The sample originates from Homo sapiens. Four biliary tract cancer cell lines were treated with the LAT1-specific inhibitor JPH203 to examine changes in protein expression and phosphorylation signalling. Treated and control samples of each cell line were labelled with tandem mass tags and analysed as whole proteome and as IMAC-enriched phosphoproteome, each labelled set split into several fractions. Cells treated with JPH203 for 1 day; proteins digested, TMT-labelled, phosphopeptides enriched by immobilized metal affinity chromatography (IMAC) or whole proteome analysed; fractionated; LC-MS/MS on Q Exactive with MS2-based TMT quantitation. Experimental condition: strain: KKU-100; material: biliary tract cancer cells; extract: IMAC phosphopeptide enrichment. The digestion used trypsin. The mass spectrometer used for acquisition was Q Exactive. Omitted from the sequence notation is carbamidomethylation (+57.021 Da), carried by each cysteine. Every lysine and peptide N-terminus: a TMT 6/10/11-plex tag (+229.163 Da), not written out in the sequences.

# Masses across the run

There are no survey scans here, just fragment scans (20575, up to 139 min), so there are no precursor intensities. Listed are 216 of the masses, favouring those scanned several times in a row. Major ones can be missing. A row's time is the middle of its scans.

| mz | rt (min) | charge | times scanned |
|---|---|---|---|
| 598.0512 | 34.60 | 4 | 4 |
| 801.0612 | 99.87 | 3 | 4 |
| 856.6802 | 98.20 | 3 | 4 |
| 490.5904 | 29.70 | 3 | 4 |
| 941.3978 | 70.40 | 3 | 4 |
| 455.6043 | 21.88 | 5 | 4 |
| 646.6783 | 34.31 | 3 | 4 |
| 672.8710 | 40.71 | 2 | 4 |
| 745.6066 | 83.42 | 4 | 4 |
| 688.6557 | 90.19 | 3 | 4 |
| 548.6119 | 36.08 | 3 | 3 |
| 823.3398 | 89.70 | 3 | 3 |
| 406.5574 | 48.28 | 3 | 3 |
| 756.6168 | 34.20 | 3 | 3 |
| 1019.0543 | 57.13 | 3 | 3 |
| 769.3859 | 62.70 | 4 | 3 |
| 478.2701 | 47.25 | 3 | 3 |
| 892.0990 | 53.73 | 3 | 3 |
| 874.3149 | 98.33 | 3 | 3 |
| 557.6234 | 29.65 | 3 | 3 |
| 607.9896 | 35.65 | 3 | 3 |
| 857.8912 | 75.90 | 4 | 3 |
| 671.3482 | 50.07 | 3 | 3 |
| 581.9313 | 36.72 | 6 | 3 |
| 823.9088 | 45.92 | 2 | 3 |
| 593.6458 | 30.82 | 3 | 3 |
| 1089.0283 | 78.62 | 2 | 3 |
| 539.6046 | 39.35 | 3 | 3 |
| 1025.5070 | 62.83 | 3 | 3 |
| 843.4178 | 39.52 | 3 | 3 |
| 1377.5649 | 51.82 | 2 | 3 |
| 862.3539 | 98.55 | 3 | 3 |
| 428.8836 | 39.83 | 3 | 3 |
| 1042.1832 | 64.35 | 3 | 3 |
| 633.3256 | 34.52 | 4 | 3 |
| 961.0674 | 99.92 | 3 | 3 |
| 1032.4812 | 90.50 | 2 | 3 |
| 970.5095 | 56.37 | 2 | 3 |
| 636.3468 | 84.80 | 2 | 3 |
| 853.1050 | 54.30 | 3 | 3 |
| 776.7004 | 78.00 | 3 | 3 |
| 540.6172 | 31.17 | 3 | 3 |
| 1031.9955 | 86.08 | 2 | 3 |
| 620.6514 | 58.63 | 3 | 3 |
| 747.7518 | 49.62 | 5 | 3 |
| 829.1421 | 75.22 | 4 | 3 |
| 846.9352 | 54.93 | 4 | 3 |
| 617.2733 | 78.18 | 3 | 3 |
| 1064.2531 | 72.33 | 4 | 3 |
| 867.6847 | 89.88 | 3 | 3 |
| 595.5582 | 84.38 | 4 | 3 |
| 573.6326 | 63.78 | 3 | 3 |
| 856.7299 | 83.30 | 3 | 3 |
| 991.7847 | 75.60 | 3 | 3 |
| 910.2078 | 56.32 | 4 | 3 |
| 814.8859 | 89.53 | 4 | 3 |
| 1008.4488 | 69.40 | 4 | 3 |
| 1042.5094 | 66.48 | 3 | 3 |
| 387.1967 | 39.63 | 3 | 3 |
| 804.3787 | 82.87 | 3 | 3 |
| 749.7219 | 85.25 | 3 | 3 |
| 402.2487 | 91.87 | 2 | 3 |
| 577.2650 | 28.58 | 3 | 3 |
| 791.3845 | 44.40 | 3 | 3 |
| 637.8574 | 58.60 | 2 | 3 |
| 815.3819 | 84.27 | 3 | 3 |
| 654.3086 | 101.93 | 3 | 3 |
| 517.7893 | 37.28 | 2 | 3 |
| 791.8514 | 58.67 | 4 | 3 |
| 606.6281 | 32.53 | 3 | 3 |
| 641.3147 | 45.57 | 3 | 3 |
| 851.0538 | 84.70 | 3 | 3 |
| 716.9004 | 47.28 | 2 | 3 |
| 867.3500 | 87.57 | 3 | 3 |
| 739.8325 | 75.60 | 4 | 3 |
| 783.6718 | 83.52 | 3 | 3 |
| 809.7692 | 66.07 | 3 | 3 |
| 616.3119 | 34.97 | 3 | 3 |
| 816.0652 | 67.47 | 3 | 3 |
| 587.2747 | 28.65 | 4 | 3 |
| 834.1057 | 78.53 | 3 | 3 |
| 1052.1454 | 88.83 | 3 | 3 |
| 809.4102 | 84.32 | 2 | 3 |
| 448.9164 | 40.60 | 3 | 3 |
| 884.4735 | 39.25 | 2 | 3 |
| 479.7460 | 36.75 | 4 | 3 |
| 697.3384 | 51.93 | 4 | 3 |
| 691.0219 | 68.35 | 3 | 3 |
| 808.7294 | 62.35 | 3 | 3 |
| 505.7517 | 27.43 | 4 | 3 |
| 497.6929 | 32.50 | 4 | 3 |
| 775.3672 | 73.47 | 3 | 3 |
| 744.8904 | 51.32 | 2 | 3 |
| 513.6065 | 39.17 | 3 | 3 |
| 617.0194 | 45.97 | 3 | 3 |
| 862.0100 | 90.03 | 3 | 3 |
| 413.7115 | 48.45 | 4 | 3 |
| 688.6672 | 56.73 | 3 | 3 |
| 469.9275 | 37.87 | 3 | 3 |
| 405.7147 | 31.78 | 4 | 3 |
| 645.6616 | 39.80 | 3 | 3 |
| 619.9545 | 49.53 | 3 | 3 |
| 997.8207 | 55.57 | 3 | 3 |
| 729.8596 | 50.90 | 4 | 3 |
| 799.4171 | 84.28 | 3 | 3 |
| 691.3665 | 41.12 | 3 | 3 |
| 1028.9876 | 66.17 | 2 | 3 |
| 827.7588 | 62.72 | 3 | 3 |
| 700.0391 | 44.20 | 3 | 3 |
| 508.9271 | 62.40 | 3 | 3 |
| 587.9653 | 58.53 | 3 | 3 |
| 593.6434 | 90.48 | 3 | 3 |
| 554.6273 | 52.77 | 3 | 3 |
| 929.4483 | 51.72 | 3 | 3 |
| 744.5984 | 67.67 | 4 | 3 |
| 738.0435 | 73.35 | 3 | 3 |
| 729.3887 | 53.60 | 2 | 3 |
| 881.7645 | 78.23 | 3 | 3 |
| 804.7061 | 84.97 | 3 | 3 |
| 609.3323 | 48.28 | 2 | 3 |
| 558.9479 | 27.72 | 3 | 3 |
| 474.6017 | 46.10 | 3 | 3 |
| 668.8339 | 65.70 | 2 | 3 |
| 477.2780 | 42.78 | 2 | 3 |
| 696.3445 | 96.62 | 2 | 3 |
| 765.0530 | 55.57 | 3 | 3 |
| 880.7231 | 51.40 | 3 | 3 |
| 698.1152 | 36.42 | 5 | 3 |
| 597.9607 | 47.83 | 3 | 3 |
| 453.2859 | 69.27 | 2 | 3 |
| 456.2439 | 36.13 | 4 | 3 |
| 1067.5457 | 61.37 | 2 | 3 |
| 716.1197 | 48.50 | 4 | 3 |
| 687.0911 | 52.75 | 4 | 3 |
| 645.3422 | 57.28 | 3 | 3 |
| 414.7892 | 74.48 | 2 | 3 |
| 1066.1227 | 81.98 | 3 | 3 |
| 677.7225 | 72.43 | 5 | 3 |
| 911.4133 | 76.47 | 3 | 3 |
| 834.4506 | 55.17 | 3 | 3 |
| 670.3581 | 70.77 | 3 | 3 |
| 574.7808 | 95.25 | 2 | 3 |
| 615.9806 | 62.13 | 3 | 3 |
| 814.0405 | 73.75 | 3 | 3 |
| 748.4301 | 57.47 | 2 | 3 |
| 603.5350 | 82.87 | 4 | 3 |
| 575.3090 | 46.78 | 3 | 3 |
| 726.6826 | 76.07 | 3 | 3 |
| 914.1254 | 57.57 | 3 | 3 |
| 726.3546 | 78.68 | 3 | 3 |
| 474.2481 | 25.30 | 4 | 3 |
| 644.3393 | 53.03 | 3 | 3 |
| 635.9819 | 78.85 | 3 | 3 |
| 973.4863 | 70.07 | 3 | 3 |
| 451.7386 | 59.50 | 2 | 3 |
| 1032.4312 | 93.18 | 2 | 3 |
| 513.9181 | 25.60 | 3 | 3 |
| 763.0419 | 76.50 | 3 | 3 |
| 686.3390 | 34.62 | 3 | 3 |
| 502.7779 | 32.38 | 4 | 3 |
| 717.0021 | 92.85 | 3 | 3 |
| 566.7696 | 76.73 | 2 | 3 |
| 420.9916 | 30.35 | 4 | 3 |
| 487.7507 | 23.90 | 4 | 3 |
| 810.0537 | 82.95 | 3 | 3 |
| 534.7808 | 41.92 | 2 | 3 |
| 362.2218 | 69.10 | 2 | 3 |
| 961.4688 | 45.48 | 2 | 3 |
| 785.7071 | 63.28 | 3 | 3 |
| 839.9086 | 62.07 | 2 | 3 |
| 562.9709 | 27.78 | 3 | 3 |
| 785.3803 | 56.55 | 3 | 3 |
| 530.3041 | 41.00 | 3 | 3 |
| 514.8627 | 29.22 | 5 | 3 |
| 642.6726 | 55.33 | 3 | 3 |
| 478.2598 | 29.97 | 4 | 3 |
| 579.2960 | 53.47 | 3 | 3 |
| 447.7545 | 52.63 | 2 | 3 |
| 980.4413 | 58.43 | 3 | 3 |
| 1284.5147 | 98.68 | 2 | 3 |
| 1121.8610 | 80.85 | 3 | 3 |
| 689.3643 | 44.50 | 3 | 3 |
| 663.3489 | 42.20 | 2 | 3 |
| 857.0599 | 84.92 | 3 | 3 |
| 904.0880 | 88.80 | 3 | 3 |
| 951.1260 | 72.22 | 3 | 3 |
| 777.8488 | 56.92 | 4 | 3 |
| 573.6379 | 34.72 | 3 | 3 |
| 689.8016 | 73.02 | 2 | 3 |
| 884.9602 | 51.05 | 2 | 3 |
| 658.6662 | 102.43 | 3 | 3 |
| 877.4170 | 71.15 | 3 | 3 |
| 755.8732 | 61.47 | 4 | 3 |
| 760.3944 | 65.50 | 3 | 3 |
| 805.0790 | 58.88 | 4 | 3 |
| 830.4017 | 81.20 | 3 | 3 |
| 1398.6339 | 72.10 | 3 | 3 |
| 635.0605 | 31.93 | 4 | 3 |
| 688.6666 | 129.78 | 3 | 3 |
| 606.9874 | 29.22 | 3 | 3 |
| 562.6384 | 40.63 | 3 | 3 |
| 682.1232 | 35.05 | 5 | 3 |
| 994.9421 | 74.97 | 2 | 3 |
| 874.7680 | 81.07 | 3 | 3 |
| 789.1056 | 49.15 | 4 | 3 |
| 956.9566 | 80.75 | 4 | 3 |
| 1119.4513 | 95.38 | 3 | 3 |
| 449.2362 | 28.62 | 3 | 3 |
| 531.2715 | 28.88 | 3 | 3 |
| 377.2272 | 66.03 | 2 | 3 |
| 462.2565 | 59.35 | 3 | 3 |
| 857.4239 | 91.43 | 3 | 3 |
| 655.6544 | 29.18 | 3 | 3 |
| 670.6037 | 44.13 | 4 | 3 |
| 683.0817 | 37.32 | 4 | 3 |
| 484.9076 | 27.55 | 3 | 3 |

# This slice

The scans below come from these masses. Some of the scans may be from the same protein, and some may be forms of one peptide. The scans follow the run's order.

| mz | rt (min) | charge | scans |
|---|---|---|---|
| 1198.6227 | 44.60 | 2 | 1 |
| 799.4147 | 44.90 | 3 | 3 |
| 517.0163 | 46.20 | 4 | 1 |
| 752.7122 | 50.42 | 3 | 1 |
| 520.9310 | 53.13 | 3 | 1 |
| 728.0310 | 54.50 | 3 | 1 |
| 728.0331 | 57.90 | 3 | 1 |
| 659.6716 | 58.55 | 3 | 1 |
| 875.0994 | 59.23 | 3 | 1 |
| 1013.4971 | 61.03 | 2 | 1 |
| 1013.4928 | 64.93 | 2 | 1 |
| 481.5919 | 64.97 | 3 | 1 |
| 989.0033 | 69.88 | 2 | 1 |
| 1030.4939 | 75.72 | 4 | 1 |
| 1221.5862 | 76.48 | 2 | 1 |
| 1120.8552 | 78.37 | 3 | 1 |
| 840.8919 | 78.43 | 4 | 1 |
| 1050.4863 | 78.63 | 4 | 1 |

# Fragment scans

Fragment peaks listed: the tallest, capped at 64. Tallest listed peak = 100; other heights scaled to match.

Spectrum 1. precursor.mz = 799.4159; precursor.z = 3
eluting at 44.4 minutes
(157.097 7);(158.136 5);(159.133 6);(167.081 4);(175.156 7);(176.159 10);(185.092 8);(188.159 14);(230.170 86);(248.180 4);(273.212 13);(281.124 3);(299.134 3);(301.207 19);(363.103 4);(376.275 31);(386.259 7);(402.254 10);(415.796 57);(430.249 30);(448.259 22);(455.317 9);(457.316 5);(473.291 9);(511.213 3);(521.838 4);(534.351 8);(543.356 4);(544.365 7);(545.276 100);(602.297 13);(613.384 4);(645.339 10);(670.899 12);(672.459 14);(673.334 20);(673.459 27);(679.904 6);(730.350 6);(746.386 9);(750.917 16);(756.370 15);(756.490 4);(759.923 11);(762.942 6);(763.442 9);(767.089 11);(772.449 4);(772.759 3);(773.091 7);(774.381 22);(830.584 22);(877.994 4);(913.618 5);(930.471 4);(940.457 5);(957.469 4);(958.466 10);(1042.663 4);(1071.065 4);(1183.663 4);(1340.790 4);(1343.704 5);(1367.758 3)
Possible sequences:
1. AEDGATPSPSNET(ph)PKK: very strong
Protein: Myristoylated alanine-rich C-kinase substrate (MARCKS, P29966)
Peak annotations:
int. PS-CO: 157.097
int. PS-H2O: 167.081
int. PS: 185.092
cleaved tag: 230.170
a1: 273.212
int. PSN-H2O: 281.124
int. PSN: 299.134
b1: 301.207
y1: 376.275
a2: 402.254
y3^2: 415.796
b2: 430.249
int. PK: 455.317
y4-H3PO4^2: 457.316
y5-H3PO4^2: 521.838
b3: 545.276
b4: 602.297
a5: 645.339
y8-H3PO4^2: 670.899
b5: 673.334
a6: 746.386
b6-H2O: 756.370
y10-H3PO4^2: 762.942
y10-H3PO4^2+i: 763.442
b6: 774.381
y3: 830.584
y4-H3PO4: 913.618
a8: 930.471
b8-H2O: 940.457
b8: 958.466
y5-H3PO4: 1042.663
y8-H3PO4: 1340.790

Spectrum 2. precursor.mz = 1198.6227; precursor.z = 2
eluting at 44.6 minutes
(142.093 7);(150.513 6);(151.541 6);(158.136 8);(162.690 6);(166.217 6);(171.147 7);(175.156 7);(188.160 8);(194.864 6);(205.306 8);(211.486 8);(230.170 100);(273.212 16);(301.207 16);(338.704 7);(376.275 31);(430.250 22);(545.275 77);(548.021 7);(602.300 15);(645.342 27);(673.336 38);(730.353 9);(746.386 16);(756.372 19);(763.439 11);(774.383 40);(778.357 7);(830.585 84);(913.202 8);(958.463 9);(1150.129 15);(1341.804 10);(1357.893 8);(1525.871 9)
The same neutral mass as scan 1, at another charge and at about the same time. Shared peaks include that scan's b2, b3, b4, b5, b6, b8, y1 and y3.
Possible sequences:
1. AEDGATPSPSNET(ph)PKK: moderate
2. AEDGATPSPS(ph)NETPKK: very weak
3. AEDGATPS(ph)PSNETPKK: very weak
Protein: Myristoylated alanine-rich C-kinase substrate (MARCKS, P29966)
Peak annotations, assuming the first:
cleaved tag: 230.170
a1: 273.212
b1: 301.207
y1: 376.275
b2: 430.250
b3: 545.275
b4: 602.300
a5: 645.342
b5: 673.336
a6: 746.386
b6-H2O: 756.372
b6: 774.383
y3: 830.585
b8: 958.463

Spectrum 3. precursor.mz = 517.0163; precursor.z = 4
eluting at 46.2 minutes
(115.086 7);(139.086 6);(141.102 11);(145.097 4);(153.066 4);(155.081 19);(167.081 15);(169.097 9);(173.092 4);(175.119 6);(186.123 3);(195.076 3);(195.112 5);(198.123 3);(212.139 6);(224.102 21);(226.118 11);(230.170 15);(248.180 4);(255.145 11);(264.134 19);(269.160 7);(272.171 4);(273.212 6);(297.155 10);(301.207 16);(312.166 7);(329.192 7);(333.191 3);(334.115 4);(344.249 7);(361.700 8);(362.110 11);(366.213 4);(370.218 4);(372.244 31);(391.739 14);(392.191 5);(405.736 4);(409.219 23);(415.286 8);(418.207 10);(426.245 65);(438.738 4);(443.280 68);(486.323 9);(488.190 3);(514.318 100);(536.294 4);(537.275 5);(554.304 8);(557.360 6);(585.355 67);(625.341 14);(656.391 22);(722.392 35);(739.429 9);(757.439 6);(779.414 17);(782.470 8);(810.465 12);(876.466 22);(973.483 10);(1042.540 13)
Possible sequences:
1. AAAAAATAPPS(ph)PGPAQPGPR: strong
2. AAAAAAT(ph)APPSPGPAQPGPR: very weak
Protein: Sterile alpha motif domain-containing protein 1 (SAMD1, Q6SPF0)
Peak annotations, assuming the first:
int. AP-CO: 141.102
int. AT-CO: 145.097
int. PG: 155.081
int. AP: 169.097
int. AT: 173.092
y1: 175.119
int. PP: 195.112
int. QP-CO: 198.123
int. QP: 226.118
cleaved tag: 230.170
y2-NH3: 255.145
y2: 272.171
a1: 273.212
int. PAQ: 297.155
b1: 301.207
y3-NH3: 312.166
y3: 329.192
a2: 344.249
y7^2: 361.700
int. PPS(ph): 362.110
b2: 372.244
y4-NH3: 409.219
a3: 415.286
y4: 426.245
y9^2: 438.738
b3: 443.280
a4: 486.323
b4: 514.318
y5-NH3: 537.275
y5: 554.304
a5: 557.360
b5: 585.355
y6: 625.341
b6: 656.391
y7: 722.392
b7-H2O: 739.429
b7: 757.439
y8: 779.414
b8-H2O: 810.465
y9: 876.466
y11-H3PO4: 1042.540

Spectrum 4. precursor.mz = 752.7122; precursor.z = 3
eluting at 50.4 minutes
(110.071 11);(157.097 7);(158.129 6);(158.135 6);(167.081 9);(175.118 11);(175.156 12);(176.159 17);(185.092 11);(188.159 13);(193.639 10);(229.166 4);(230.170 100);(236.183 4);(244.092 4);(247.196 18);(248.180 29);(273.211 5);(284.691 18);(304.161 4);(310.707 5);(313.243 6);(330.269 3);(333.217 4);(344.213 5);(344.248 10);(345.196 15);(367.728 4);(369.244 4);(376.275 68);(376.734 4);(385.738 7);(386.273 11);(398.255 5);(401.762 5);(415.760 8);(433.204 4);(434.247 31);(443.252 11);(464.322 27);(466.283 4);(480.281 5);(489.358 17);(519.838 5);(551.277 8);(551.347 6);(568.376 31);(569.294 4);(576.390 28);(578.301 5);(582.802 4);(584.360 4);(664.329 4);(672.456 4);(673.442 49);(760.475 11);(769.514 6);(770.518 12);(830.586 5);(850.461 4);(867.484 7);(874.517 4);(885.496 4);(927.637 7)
Possible sequences:
1. RLSPSN(deam)S(ph)SNENSPSIK: strong
Protein: Isoform 2 of Eomesodermin homolog (EOMES, O95936-2) (or a close relative)
Peak annotations:
int. SP-CO: 157.097
int. SP-H2O: 167.081
int. SP: 185.092
b1^2: 193.639
cleaved tag: 230.170
int. NE: 244.092
b3-H2O^2: 284.691
b4-H2O^2: 333.217
y1: 376.275
b5-H2O^2: 376.734
b5^2: 385.738
b1: 386.273
b6-H2O^2: 434.247
b6^2: 443.252
y2: 489.358
b3-H2O: 568.376
y3: 576.390
b9-H3PO4^2: 578.301
y4: 673.442
y5: 760.475
b6-H2O: 867.484
y6: 874.517
b6: 885.496

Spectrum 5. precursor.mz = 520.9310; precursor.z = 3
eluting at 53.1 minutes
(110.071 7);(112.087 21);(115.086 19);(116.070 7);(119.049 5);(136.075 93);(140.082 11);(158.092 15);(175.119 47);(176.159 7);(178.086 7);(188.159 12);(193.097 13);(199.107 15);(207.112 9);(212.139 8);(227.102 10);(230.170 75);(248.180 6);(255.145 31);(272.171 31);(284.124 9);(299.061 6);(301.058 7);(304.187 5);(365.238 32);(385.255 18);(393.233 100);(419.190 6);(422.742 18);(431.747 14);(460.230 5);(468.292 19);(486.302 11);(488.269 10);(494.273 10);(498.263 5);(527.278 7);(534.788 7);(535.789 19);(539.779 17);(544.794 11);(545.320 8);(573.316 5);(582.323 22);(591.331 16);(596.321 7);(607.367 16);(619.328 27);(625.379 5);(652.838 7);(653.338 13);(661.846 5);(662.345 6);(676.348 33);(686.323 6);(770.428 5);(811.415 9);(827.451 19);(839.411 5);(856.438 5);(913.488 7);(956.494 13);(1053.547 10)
Possible sequences:
1. YPEGYRT(ph)LPR: very strong
Protein: Pleckstrin homology domain-containing family A member 5 (PLEKHA5, Q9HAU0)
Peak annotations:
immonium R-NH3: 112.087
immonium Y: 136.075
y1-NH3: 158.092
y1: 175.119
int. PE-CO: 199.107
int. PE: 227.102
cleaved tag: 230.170
y2-NH3: 255.145
y2: 272.171
int. PEG: 284.124
a1: 365.238
y3: 385.255
b1: 393.233
y7-H3PO4^2: 422.742
y4-H3PO4: 468.292
parent-H3PO4^3: 488.269
b6^2: 498.263
y9-H3PO4^2: 535.789
b7-H3PO4^2: 539.779
a3: 591.331
b8-H3PO4^2: 596.321
b3: 619.328
b4: 676.348
a5: 811.415
b5: 839.411

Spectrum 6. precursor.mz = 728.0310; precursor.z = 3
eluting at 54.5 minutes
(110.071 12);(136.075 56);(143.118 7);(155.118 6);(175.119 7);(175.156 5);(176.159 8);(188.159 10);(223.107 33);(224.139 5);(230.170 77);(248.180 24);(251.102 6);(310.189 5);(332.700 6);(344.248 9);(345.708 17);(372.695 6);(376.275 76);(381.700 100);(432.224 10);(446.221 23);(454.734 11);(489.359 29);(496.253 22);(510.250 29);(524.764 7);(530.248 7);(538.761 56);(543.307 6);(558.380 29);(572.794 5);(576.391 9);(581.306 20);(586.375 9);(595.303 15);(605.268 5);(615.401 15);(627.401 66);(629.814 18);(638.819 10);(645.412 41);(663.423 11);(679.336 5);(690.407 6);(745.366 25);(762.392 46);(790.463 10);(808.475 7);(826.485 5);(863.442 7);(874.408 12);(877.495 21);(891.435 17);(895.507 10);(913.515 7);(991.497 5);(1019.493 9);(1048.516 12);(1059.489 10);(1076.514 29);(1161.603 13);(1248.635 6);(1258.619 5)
Possible sequences:
1. RSSSDEQGLS(ph)YSSLK: strong
2. RSSSDEQGLSYS(ph)SLK: very weak
Protein: Interleukin-1 receptor accessory protein (IL1RAP, Q9NPH3)
Peak annotations, assuming the first:
immonium Y: 136.075
int. YS-CO: 223.107
cleaved tag: 230.170
int. YS: 251.102
b5-H2O^2: 372.695
y1: 376.275
b5^2: 381.700
b6^2: 446.221
y2: 489.359
b7^2: 510.250
b8-NH3^2: 530.248
b8^2: 538.761
b3-NH3: 543.307
y3-H2O: 558.380
y3: 576.391
b9^2: 595.303
b10-H3PO4^2: 629.814
y4-H2O: 645.412
y4: 663.423
b5-NH3: 745.366
b5: 762.392
y5-H2O: 808.475
y5: 826.485
a6: 863.442
b6-NH3: 874.408
b6: 891.435
y6-H3PO4: 895.507
a7: 991.497
b7: 1019.493
a8: 1048.516
b8-NH3: 1059.489
b8: 1076.514
b10-H3PO4: 1258.619

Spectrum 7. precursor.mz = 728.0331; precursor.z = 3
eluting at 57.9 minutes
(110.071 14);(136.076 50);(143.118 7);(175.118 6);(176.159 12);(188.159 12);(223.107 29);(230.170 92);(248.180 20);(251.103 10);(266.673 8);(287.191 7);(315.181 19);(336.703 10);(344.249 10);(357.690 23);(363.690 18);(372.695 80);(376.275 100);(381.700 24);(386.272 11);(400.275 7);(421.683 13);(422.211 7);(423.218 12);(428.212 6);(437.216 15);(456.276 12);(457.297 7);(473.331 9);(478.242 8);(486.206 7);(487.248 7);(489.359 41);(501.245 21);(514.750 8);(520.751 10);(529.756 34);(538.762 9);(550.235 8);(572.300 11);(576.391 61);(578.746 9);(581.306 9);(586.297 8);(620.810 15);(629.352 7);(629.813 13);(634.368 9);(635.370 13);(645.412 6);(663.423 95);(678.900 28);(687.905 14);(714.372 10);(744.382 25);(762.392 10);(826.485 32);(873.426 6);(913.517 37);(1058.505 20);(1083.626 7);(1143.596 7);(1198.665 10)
The same precursor as scan 6, but 3 min later. A modification may sit on another residue here, which would move the fragments between the two sites. The peaks in common include scan 6's y1, y2, y3, y4 and y5.
Possible sequences:
1. RSSS(ph)DEQGLSYSSLK: moderate
2. RSS(ph)SDEQGLSYSSLK: very weak
3. RS(ph)SSDEQGLSYSSLK: very weak
Protein: Interleukin-1 receptor accessory protein (IL1RAP, Q9NPH3)
Peak annotations, assuming the first:
immonium Y: 136.076
int. SY-CO: 223.107
cleaved tag: 230.170
int. SY: 251.103
b4-H3PO4^2: 315.181
b5-H3PO4^2: 372.695
y1: 376.275
b1: 386.272
b5^2: 421.683
int. EQGL: 428.212
b6-H3PO4^2: 437.216
b2-NH3: 456.276
b6^2: 486.206
y2: 489.359
b7-H3PO4^2: 501.245
b8-H3PO4^2: 529.756
b7^2: 550.235
y3: 576.391
b8^2: 578.746
b9-H3PO4^2: 586.297
b4-H3PO4: 629.352
b10-H3PO4^2: 629.813
y4-H2O: 645.412
y4: 663.423
b5-H3PO4: 744.382
y5: 826.485
b6-H3PO4: 873.426
y6: 913.517
b8-H3PO4: 1058.505
y8: 1083.626

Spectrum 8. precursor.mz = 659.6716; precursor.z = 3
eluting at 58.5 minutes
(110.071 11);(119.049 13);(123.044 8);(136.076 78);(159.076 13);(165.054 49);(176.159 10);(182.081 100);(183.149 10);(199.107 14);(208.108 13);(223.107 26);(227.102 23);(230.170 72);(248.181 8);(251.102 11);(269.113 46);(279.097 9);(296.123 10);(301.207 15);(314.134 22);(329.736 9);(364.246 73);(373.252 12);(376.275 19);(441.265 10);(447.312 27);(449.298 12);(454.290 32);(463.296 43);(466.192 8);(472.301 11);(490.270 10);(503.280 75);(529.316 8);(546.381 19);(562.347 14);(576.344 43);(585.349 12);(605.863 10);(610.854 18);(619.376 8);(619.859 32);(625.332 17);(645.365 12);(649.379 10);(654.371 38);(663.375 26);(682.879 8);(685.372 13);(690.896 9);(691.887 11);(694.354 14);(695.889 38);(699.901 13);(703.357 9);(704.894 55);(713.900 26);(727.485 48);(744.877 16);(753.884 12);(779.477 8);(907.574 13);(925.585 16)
Possible sequences:
1. AKS(ph)PTPESSTIASY: strong
2. AKSPT(ph)PESSTIASY: very weak
Protein: Pleckstrin homology domain-containing family A member 5 (PLEKHA5, Q9HAU0)
Peak annotations, assuming the first:
immonium Y: 136.076
int. AS: 159.076
y1: 182.081
int. PT: 199.107
int. PE: 227.102
cleaved tag: 230.170
y2-H2O: 251.102
y2: 269.113
int. PES-H2O: 296.123
b1: 301.207
int. PES: 314.134
b2^2: 329.736
b3-H3PO4^2: 364.246
b5-H3PO4^2: 463.296
b5-H2O^2: 503.280
b7-H3PO4^2: 576.344
b8-H3PO4^2: 619.859
b7^2: 625.332
b9-H3PO4^2: 663.375
b9-H2O^2: 703.357
b10-H3PO4^2: 713.900
b3-H3PO4: 727.485
b10-H2O^2: 753.884
b5-H3PO4: 925.585

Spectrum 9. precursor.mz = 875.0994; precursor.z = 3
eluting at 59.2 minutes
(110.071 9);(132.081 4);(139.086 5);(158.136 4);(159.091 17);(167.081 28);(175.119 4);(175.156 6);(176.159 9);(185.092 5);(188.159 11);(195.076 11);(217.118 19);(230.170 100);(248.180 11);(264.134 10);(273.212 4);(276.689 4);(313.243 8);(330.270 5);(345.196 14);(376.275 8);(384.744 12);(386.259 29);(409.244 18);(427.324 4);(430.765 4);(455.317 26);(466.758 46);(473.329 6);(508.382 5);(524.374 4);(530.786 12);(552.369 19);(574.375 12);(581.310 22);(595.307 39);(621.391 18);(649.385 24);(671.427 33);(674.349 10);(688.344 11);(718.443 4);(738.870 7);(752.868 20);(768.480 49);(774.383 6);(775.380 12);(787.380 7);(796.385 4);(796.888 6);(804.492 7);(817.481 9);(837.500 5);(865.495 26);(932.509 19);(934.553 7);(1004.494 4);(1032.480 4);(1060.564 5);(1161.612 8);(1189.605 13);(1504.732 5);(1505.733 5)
Possible sequences:
1. DKDDQEWESPS(ph)PPKPT: strong
2. DKDDQEWES(ph)PSPPKPT: very weak
Protein: Death-associated protein 1 (DAP, P51397)
Peak annotations, assuming the first:
immonium W: 159.091
int. SP-H2O: 167.081
int. SP: 185.092
y2: 217.118
cleaved tag: 230.170
b1: 345.196
y5^2: 384.744
b3^2: 409.244
int. PK-CO: 427.324
int. PK: 455.317
b4^2: 466.758
b5^2: 530.786
int. PPK: 552.369
y3: 574.375
b6^2: 595.307
y4: 671.427
b7^2: 688.344
b8^2: 752.868
y5: 768.480
b9-H2O^2: 787.380
b9^2: 796.385
b9^2+i: 796.888
b3: 817.481
y6-H3PO4: 837.500
b4: 932.509
y7-H3PO4: 934.553
b5: 1060.564
a6: 1161.612
b6: 1189.605
b8: 1504.732
b8+i: 1505.733

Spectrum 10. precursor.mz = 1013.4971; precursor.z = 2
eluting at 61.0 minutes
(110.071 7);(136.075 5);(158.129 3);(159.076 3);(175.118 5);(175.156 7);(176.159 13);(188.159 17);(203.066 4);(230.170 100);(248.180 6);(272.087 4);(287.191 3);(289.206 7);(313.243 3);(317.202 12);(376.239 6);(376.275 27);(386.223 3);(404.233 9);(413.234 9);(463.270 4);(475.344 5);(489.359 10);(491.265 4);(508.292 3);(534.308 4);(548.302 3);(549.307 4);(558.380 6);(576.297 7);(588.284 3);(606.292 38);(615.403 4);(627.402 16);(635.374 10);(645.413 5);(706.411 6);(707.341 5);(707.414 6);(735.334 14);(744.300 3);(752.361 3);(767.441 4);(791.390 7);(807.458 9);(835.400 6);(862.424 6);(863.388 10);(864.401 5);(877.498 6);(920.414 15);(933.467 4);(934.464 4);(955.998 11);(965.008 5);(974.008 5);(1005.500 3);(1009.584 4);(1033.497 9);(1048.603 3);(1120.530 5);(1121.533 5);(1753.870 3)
Against scan 6, the neutral mass is about 156.09 Da lighter. Recurring here: that scan's y1 and y2. Shifted by that mass: scan 6's b5 to 606.292 (b4 here), b6 to 735.334 (b5 here), b7 to 863.388 (b6 here), b8 to 920.414 (b7 here).
Possible sequences:
1. SSSDEQGLSYSS(ph)LK: moderate
2. SSSDEQGLSYS(ph)SLK: very weak
Protein: Interleukin-1 receptor accessory protein (IL1RAP, Q9NPH3)
Peak annotations, assuming the first:
immonium Y: 136.075
cleaved tag: 230.170
a1: 289.206
b1: 317.202
a2: 376.239
y1: 376.275
b2-H2O: 386.223
b2: 404.233
a3: 463.270
y2: 489.359
b3: 491.265
y3-H3PO4: 558.380
b4-H2O: 588.284
b4: 606.292
y4-H3PO4: 645.413
a5: 707.341
b5: 735.334
a6: 835.400
b6: 863.388
b7: 920.414
a8: 1005.500
b8: 1033.497
b9: 1120.530
b9+i: 1121.533

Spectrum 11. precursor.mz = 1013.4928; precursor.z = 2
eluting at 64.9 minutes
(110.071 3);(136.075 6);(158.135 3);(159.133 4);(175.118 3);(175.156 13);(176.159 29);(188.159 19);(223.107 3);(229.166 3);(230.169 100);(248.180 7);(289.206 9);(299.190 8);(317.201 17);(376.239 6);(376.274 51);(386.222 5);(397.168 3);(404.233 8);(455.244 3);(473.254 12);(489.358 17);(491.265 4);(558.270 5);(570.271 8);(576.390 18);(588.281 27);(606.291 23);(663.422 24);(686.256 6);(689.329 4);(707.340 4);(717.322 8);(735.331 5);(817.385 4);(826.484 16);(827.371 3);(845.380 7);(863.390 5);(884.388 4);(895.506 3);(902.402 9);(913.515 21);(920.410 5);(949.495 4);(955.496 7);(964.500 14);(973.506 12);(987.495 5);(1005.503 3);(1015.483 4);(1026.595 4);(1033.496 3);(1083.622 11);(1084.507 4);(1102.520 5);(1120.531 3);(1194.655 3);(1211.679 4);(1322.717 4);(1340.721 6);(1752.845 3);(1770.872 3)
Against scan 6, the neutral mass is about 156.10 Da lighter. Shared peaks include that scan's y1, y2, y3, y4 and y5.
Possible sequences:
1. SSS(ph)DEQGLSYSSLK: strong
Protein: Interleukin-1 receptor accessory protein (IL1RAP, Q9NPH3)
Peak annotations:
immonium Y: 136.075
cleaved tag: 230.169
a1: 289.206
b1: 317.201
a2: 376.239
y1: 376.274
b2-H2O: 386.222
b2: 404.233
b3-H3PO4: 473.254
y2: 489.358
y3: 576.390
b4-H3PO4: 588.281
y4: 663.422
b4: 686.256
b5-H3PO4: 717.322
y5: 826.484
b6-H3PO4: 845.380
y6-H2O: 895.506
b7-H3PO4: 902.402
y6: 913.515
parent-H3PO4^2: 964.500
b8-H3PO4: 1015.483
y7: 1026.595
y8: 1083.622
b9-H3PO4: 1102.520
y9-NH3: 1194.655
y9: 1211.679
y10-H2O: 1322.717
y10: 1340.721

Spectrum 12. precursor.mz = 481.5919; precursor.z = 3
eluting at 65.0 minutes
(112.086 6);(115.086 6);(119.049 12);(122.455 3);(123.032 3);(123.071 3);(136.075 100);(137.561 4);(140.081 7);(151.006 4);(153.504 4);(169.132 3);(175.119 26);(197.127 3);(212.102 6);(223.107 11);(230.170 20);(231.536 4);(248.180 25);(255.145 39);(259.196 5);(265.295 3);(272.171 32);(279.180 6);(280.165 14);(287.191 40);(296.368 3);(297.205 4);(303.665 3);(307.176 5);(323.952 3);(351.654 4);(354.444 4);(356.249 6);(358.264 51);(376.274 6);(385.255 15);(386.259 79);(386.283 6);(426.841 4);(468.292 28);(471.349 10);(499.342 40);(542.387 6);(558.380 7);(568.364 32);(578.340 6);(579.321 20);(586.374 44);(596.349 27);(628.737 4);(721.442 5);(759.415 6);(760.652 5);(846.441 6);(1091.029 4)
Possible sequences:
1. GVISYQT(ph)LPR: very strong
Protein: Pleckstrin homology domain-containing family A member 5 (PLEKHA5, Q9HAU0)
Peak annotations:
immonium R-NH3: 112.086
immonium Y: 136.075
y1: 175.119
cleaved tag: 230.170
y2-NH3: 255.145
a1: 259.196
y2: 272.171
b1: 287.191
a2: 358.264
y3: 385.255
b2: 386.259
y4-H3PO4: 468.292
a3: 471.349
b3: 499.342
a4: 558.380
b4-H2O: 568.364
b4: 586.374
y5-H3PO4: 596.349
y6-H3PO4: 759.415
y7-H3PO4: 846.441

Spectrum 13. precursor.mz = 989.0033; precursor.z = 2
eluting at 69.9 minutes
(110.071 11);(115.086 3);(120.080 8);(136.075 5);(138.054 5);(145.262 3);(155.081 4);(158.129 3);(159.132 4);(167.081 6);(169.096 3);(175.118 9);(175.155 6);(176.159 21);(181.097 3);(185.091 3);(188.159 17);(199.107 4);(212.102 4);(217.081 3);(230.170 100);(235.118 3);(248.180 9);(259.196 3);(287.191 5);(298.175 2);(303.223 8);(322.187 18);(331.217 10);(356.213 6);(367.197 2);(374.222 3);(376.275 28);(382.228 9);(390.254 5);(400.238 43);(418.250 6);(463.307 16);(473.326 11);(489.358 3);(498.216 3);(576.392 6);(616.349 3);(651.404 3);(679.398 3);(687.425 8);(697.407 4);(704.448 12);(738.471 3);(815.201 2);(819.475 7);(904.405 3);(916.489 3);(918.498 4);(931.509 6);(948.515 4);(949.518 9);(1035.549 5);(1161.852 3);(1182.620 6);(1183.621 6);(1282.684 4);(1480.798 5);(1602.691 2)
Possible sequences:
1. TS(ph)PTVFSEDQLSK: moderate
2. TSPT(ph)VFSEDQLSK: very weak
Protein: Isoform 2 of Eomesodermin homolog (EOMES, O95936-2) (or a close relative)
Peak annotations, assuming the first:
immonium F: 120.080
cleaved tag: 230.170
int. PTV: 298.175
a1: 303.223
b1: 331.217
y1: 376.275
b2-H3PO4: 400.238
y2: 463.307
b2: 498.216
y3: 576.392
y4-NH3: 687.425
b5-H3PO4: 697.407
y4: 704.448
y5: 819.475
b7-H3PO4: 931.509
y6: 948.515
y7: 1035.549
y8: 1182.620
y8+i: 1183.621

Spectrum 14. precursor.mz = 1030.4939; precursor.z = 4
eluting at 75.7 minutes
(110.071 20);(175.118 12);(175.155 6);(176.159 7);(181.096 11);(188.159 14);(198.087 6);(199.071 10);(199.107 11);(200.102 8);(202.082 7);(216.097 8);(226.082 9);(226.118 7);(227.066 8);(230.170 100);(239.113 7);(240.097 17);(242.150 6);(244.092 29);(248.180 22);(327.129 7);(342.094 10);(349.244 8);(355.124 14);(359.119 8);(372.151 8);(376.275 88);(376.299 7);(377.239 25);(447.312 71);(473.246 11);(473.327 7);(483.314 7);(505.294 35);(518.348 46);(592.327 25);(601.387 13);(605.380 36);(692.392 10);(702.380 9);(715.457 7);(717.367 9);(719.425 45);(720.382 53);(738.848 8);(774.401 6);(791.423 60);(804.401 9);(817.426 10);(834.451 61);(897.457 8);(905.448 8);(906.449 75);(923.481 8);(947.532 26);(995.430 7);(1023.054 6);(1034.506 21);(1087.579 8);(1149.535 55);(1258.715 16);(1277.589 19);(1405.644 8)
Possible sequences:
1. FQSQADQDQQASGLQS(ph)PPSRDLS(ph)PTLIDNSAAK: weak
2. FQSQADQDQQASGLQSPPS(ph)RDLS(ph)PTLIDNSAAK: very weak
3. FQSQADQDQQAS(ph)GLQSPPSRDLS(ph)PTLIDNSAAK: very weak
4. FQSQADQDQQASGLQS(ph)PPS(ph)RDLSPTLIDNSAAK: very weak
Protein: CTTNBP2 N-terminal-like protein (CTTNBP2NL, Q9P2B4)
Peak annotations, assuming the first:
int. PT-H2O: 181.096
int. QS-H2O: 198.087
int. PT: 199.107
int. QA: 200.102
int. NS: 202.082
int. QS: 216.097
cleaved tag: 230.170
int. LQ: 242.150
int. DQ: 244.092
a1: 349.244
int. DQD: 359.119
int. QDQ: 372.151
y1: 376.275
b1: 377.239
y2: 447.312
b2: 505.294
y3: 518.348
b3: 592.327
y4: 605.380
a4: 692.392
b4-H2O: 702.380
y5: 719.425
b4: 720.382
b5-NH3: 774.401
b5: 791.423
y6-NH3: 817.426
y6: 834.451
b6: 906.449
y7: 947.532
b7: 1034.506
b8: 1149.535
y10: 1258.715
b9: 1277.589
b10: 1405.644

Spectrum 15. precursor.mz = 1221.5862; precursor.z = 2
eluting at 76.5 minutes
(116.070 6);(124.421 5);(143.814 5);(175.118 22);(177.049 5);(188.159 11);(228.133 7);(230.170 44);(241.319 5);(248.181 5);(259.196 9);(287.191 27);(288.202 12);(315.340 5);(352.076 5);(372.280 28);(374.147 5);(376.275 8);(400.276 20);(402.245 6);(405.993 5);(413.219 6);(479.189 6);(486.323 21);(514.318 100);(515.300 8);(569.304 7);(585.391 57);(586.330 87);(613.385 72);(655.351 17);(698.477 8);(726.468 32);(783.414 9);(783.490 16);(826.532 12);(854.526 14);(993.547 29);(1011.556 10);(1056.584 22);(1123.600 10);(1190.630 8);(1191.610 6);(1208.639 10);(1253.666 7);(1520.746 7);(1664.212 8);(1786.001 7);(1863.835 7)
Possible sequences:
1. GLNVIGASDQS(ph)PLQS(ph)PSNLR: strong
2. GLNVIGAS(ph)DQSPLQS(ph)PSNLR: very weak
Protein: Pleckstrin homology domain-containing family A member 5 (PLEKHA5, Q9HAU0)
Peak annotations, assuming the first:
y1: 175.118
int. LN: 228.133
cleaved tag: 230.170
a1: 259.196
b1: 287.191
y2: 288.202
a2: 372.280
b2: 400.276
y3: 402.245
a3: 486.323
b3: 514.318
y5-NH3: 569.304
a4: 585.391
y5: 586.330
b4: 613.385
y6-H3PO4: 655.351
a5: 698.477
b5: 726.468
y7-H3PO4: 783.414
b6: 783.490
a7: 826.532
b7: 854.526
y9-H3PO4: 993.547
b9: 1056.584
b11-H3PO4: 1253.666

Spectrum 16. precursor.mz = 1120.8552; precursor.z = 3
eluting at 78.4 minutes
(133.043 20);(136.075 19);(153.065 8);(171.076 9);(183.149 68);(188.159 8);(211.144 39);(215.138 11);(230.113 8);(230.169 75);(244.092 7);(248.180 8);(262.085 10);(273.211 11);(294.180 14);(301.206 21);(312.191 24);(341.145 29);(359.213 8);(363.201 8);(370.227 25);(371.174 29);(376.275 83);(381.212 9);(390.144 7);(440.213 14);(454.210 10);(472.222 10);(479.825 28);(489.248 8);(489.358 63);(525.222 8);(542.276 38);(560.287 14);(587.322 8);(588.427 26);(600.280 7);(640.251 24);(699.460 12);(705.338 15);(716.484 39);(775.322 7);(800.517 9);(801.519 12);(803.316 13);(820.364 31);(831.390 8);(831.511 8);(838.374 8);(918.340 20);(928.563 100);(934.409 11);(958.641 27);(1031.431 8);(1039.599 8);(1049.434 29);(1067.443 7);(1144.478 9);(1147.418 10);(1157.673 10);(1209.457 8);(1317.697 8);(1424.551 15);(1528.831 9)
Possible sequences:
1. AS(ph)GDYDNDCTNPITPLCTQPDQVIK: very strong
Protein: WD repeat-containing protein 48 (WDR48, Q8TAF3)
Peak annotations:
immonium C(cam): 133.043
immonium Y: 136.075
int. PI-CO: 183.149
int. PI: 211.144
int. IT: 215.138
int. TQ: 230.113
cleaved tag: 230.169
int. DQ: 244.092
int. CT: 262.085
a1: 273.211
int. PIT-H2O: 294.180
b1: 301.206
int. PIT: 312.191
int. QPD: 341.145
b2-H3PO4: 370.227
int. PLC: 371.174
y1: 376.275
int. CTQ: 390.144
a2: 440.213
int. TPLC: 472.222
y2: 489.358
b3: 525.222
b4-H3PO4: 542.276
y3: 588.427
int. PLCTQ: 600.280
b4: 640.251
y4-NH3: 699.460
b5-H3PO4: 705.338
y4: 716.484
a5: 775.322
b5: 803.316
b6-H3PO4: 820.364
y5: 831.511
b6: 918.340
y6: 928.563
b7-H3PO4: 934.409
y7-NH3: 1039.599
b8-H3PO4: 1049.434
b8: 1147.418
y8: 1157.673
b9-H3PO4: 1209.457
y9: 1317.697
b11-H3PO4: 1424.551

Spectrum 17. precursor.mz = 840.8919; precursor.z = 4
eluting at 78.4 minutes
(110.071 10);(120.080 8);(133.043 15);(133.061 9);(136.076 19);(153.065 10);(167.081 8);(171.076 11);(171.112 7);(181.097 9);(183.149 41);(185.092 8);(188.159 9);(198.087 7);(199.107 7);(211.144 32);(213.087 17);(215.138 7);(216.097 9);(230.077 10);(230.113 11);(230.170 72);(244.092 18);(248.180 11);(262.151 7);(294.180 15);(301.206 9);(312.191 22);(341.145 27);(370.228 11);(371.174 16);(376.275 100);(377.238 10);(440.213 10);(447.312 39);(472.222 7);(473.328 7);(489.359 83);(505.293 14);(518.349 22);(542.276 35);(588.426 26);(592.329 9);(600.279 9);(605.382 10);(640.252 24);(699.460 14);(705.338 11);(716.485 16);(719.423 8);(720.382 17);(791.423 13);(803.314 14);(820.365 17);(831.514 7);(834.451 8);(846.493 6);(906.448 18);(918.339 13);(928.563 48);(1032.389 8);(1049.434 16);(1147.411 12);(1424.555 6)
The same neutral mass as scan 16, at another charge and at about the same time. Recurring here: that scan's b6, b8, y1, y2, y3, y4, y5 and y6.
Possible sequences:
1. AS(ph)GDYDNDCTNPITPLCTQPDQVIK: very strong
Protein: WD repeat-containing protein 48 (WDR48, Q8TAF3)
Peak annotations:
immonium C(cam): 133.043
immonium Y: 136.076
int. TP-CO: 171.112
int. TP-H2O: 181.097
int. PI-CO: 183.149
int. PD-CO: 185.092
int. TN-H2O: 198.087
int. TP: 199.107
int. PI: 211.144
int. PD: 213.087
int. IT: 215.138
int. TN: 216.097
int. DN: 230.077
int. TQ: 230.113
cleaved tag: 230.170
int. DQ: 244.092
int. PIT-H2O: 294.180
b1: 301.206
int. PIT: 312.191
int. QPD: 341.145
b2-H3PO4: 370.228
int. PLC: 371.174
y1: 376.275
a2: 440.213
int. TPLC: 472.222
y2: 489.359
b4-H3PO4: 542.276
y3: 588.426
int. PLCTQ: 600.279
b4: 640.252
y4-NH3: 699.460
b5-H3PO4: 705.338
y4: 716.485
b5: 803.314
b6-H3PO4: 820.365
y5: 831.514
b6: 918.339
y6: 928.563
b7: 1032.389
b8-H3PO4: 1049.434
b8: 1147.411
b11-H3PO4: 1424.555

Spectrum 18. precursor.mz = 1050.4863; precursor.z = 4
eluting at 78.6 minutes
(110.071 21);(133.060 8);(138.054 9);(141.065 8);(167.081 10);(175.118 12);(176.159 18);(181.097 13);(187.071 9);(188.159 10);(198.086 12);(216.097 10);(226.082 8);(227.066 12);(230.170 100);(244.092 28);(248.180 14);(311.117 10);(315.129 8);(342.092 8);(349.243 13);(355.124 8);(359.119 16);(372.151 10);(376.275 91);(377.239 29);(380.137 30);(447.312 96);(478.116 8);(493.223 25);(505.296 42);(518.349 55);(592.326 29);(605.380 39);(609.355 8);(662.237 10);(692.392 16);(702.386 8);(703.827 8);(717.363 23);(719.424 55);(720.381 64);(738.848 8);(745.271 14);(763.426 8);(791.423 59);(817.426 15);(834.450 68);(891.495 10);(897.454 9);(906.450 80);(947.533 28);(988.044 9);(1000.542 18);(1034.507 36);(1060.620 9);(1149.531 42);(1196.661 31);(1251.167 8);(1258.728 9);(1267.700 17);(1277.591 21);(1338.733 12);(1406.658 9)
Possible sequences:
1. FQSQADQDQQASGLQS(ph)PPS(ph)RDLS(ph)PTLIDNSAAK: very weak
2. FQSQADQDQQAS(ph)GLQS(ph)PPSRDLS(ph)PTLIDNSAAK: very weak
3. FQSQADQDQQASGLQS(ph)PPSRDLS(ph)PT(ph)LIDNSAAK: very weak
4. FQSQADQDQQAS(ph)GLQSPPS(ph)RDLS(ph)PTLIDNSAAK: very weak
Protein: CTTNBP2 N-terminal-like protein (CTTNBP2NL, Q9P2B4), if the peptide is right
Peak annotations, assuming the first:
int. AD: 187.071
int. QS-H2O: 198.086
int. QS: 216.097
cleaved tag: 230.170
int. DQ: 244.092
int. QAD: 315.129
a1: 349.243
int. DQD: 359.119
int. QDQ: 372.151
y1: 376.275
b1: 377.239
y2: 447.312
b2: 505.296
y3: 518.349
b3: 592.326
y4: 605.380
a4: 692.392
y5: 719.424
b4: 720.381
a5: 763.426
b5: 791.423
y6-NH3: 817.426
y6: 834.450
b6: 906.450
y7: 947.533
b7: 1034.507
y8: 1060.620
b8: 1149.531
y10: 1258.728
b9: 1277.591

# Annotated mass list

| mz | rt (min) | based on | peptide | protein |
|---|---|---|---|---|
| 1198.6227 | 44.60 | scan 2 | AEDGATPSPSNET(ph)PKK (site uncertain) | MARCKS |
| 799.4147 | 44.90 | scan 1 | AEDGATPSPSNET(ph)PKK | MARCKS |
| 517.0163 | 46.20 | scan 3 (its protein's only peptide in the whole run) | AAAAAATAPPS(ph)PGPAQPGPR (site uncertain) | SAMD1 (rests on one peptide) |
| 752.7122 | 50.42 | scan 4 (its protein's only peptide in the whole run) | RLSPSN(deam)S(ph)SNENSPSIK | EOMES (or a close relative) (rests on one peptide) |
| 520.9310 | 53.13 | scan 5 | YPEGYRT(ph)LPR | PLEKHA5 |
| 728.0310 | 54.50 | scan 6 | RSSSDEQGLS(ph)YSSLK (site uncertain) | IL1RAP |
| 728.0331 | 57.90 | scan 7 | RSSS(ph)DEQGLSYSSLK (site uncertain) | IL1RAP |
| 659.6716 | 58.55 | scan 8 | AKS(ph)PTPESSTIASY (site uncertain) | PLEKHA5 |
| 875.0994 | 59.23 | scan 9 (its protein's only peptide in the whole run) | DKDDQEWESPS(ph)PPKPT (site uncertain) | DAP (rests on one peptide) |
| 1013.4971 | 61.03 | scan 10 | SSSDEQGLSYSS(ph)LK (site uncertain) | IL1RAP |
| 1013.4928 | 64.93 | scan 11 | SSS(ph)DEQGLSYSSLK | IL1RAP |
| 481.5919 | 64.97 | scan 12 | GVISYQT(ph)LPR | PLEKHA5 |
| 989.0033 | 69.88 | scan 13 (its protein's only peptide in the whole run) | TS(ph)PTVFSEDQLSK (site uncertain) | EOMES (or a close relative) (rests on one peptide) |
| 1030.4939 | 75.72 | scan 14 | FQSQADQDQQASGLQS(ph)PPSRDLS(ph)PTLIDNSAAK (site uncertain) | CTTNBP2NL |
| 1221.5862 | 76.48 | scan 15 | GLNVIGASDQS(ph)PLQS(ph)PSNLR (site uncertain) | PLEKHA5 |
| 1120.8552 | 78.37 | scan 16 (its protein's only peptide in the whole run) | AS(ph)GDYDNDCTNPITPLCTQPDQVIK | WDR48 (rests on one peptide) |
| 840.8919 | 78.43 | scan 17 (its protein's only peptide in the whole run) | AS(ph)GDYDNDCTNPITPLCTQPDQVIK | WDR48 (rests on one peptide) |
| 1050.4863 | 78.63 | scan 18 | FQSQADQDQQASGLQS(ph)PPS(ph)RDLS(ph)PTLIDNSAAK (only a guess) | CTTNBP2NL, if the peptide is right |

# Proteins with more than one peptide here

- Scans 4 and 13: 2 peptides of Isoform 2 of Eomesodermin homolog (EOMES, O95936-2). These scans cover residues 328-340 and 377-392 of its 419 residues. Each could also come from a close relative.
- Scans 5, 8, 12 and 15: 4 peptides of Pleckstrin homology domain-containing family A member 5 (PLEKHA5, Q9HAU0). These scans cover residues 432-441, 454-463, 853-866 and 923-942 of its 1116 residues.
- Scans 6, 7, 10 and 11: 2 peptides of Interleukin-1 receptor accessory protein (IL1RAP, Q9NPH3). These scans cover residues 554-568 of its 570 residues.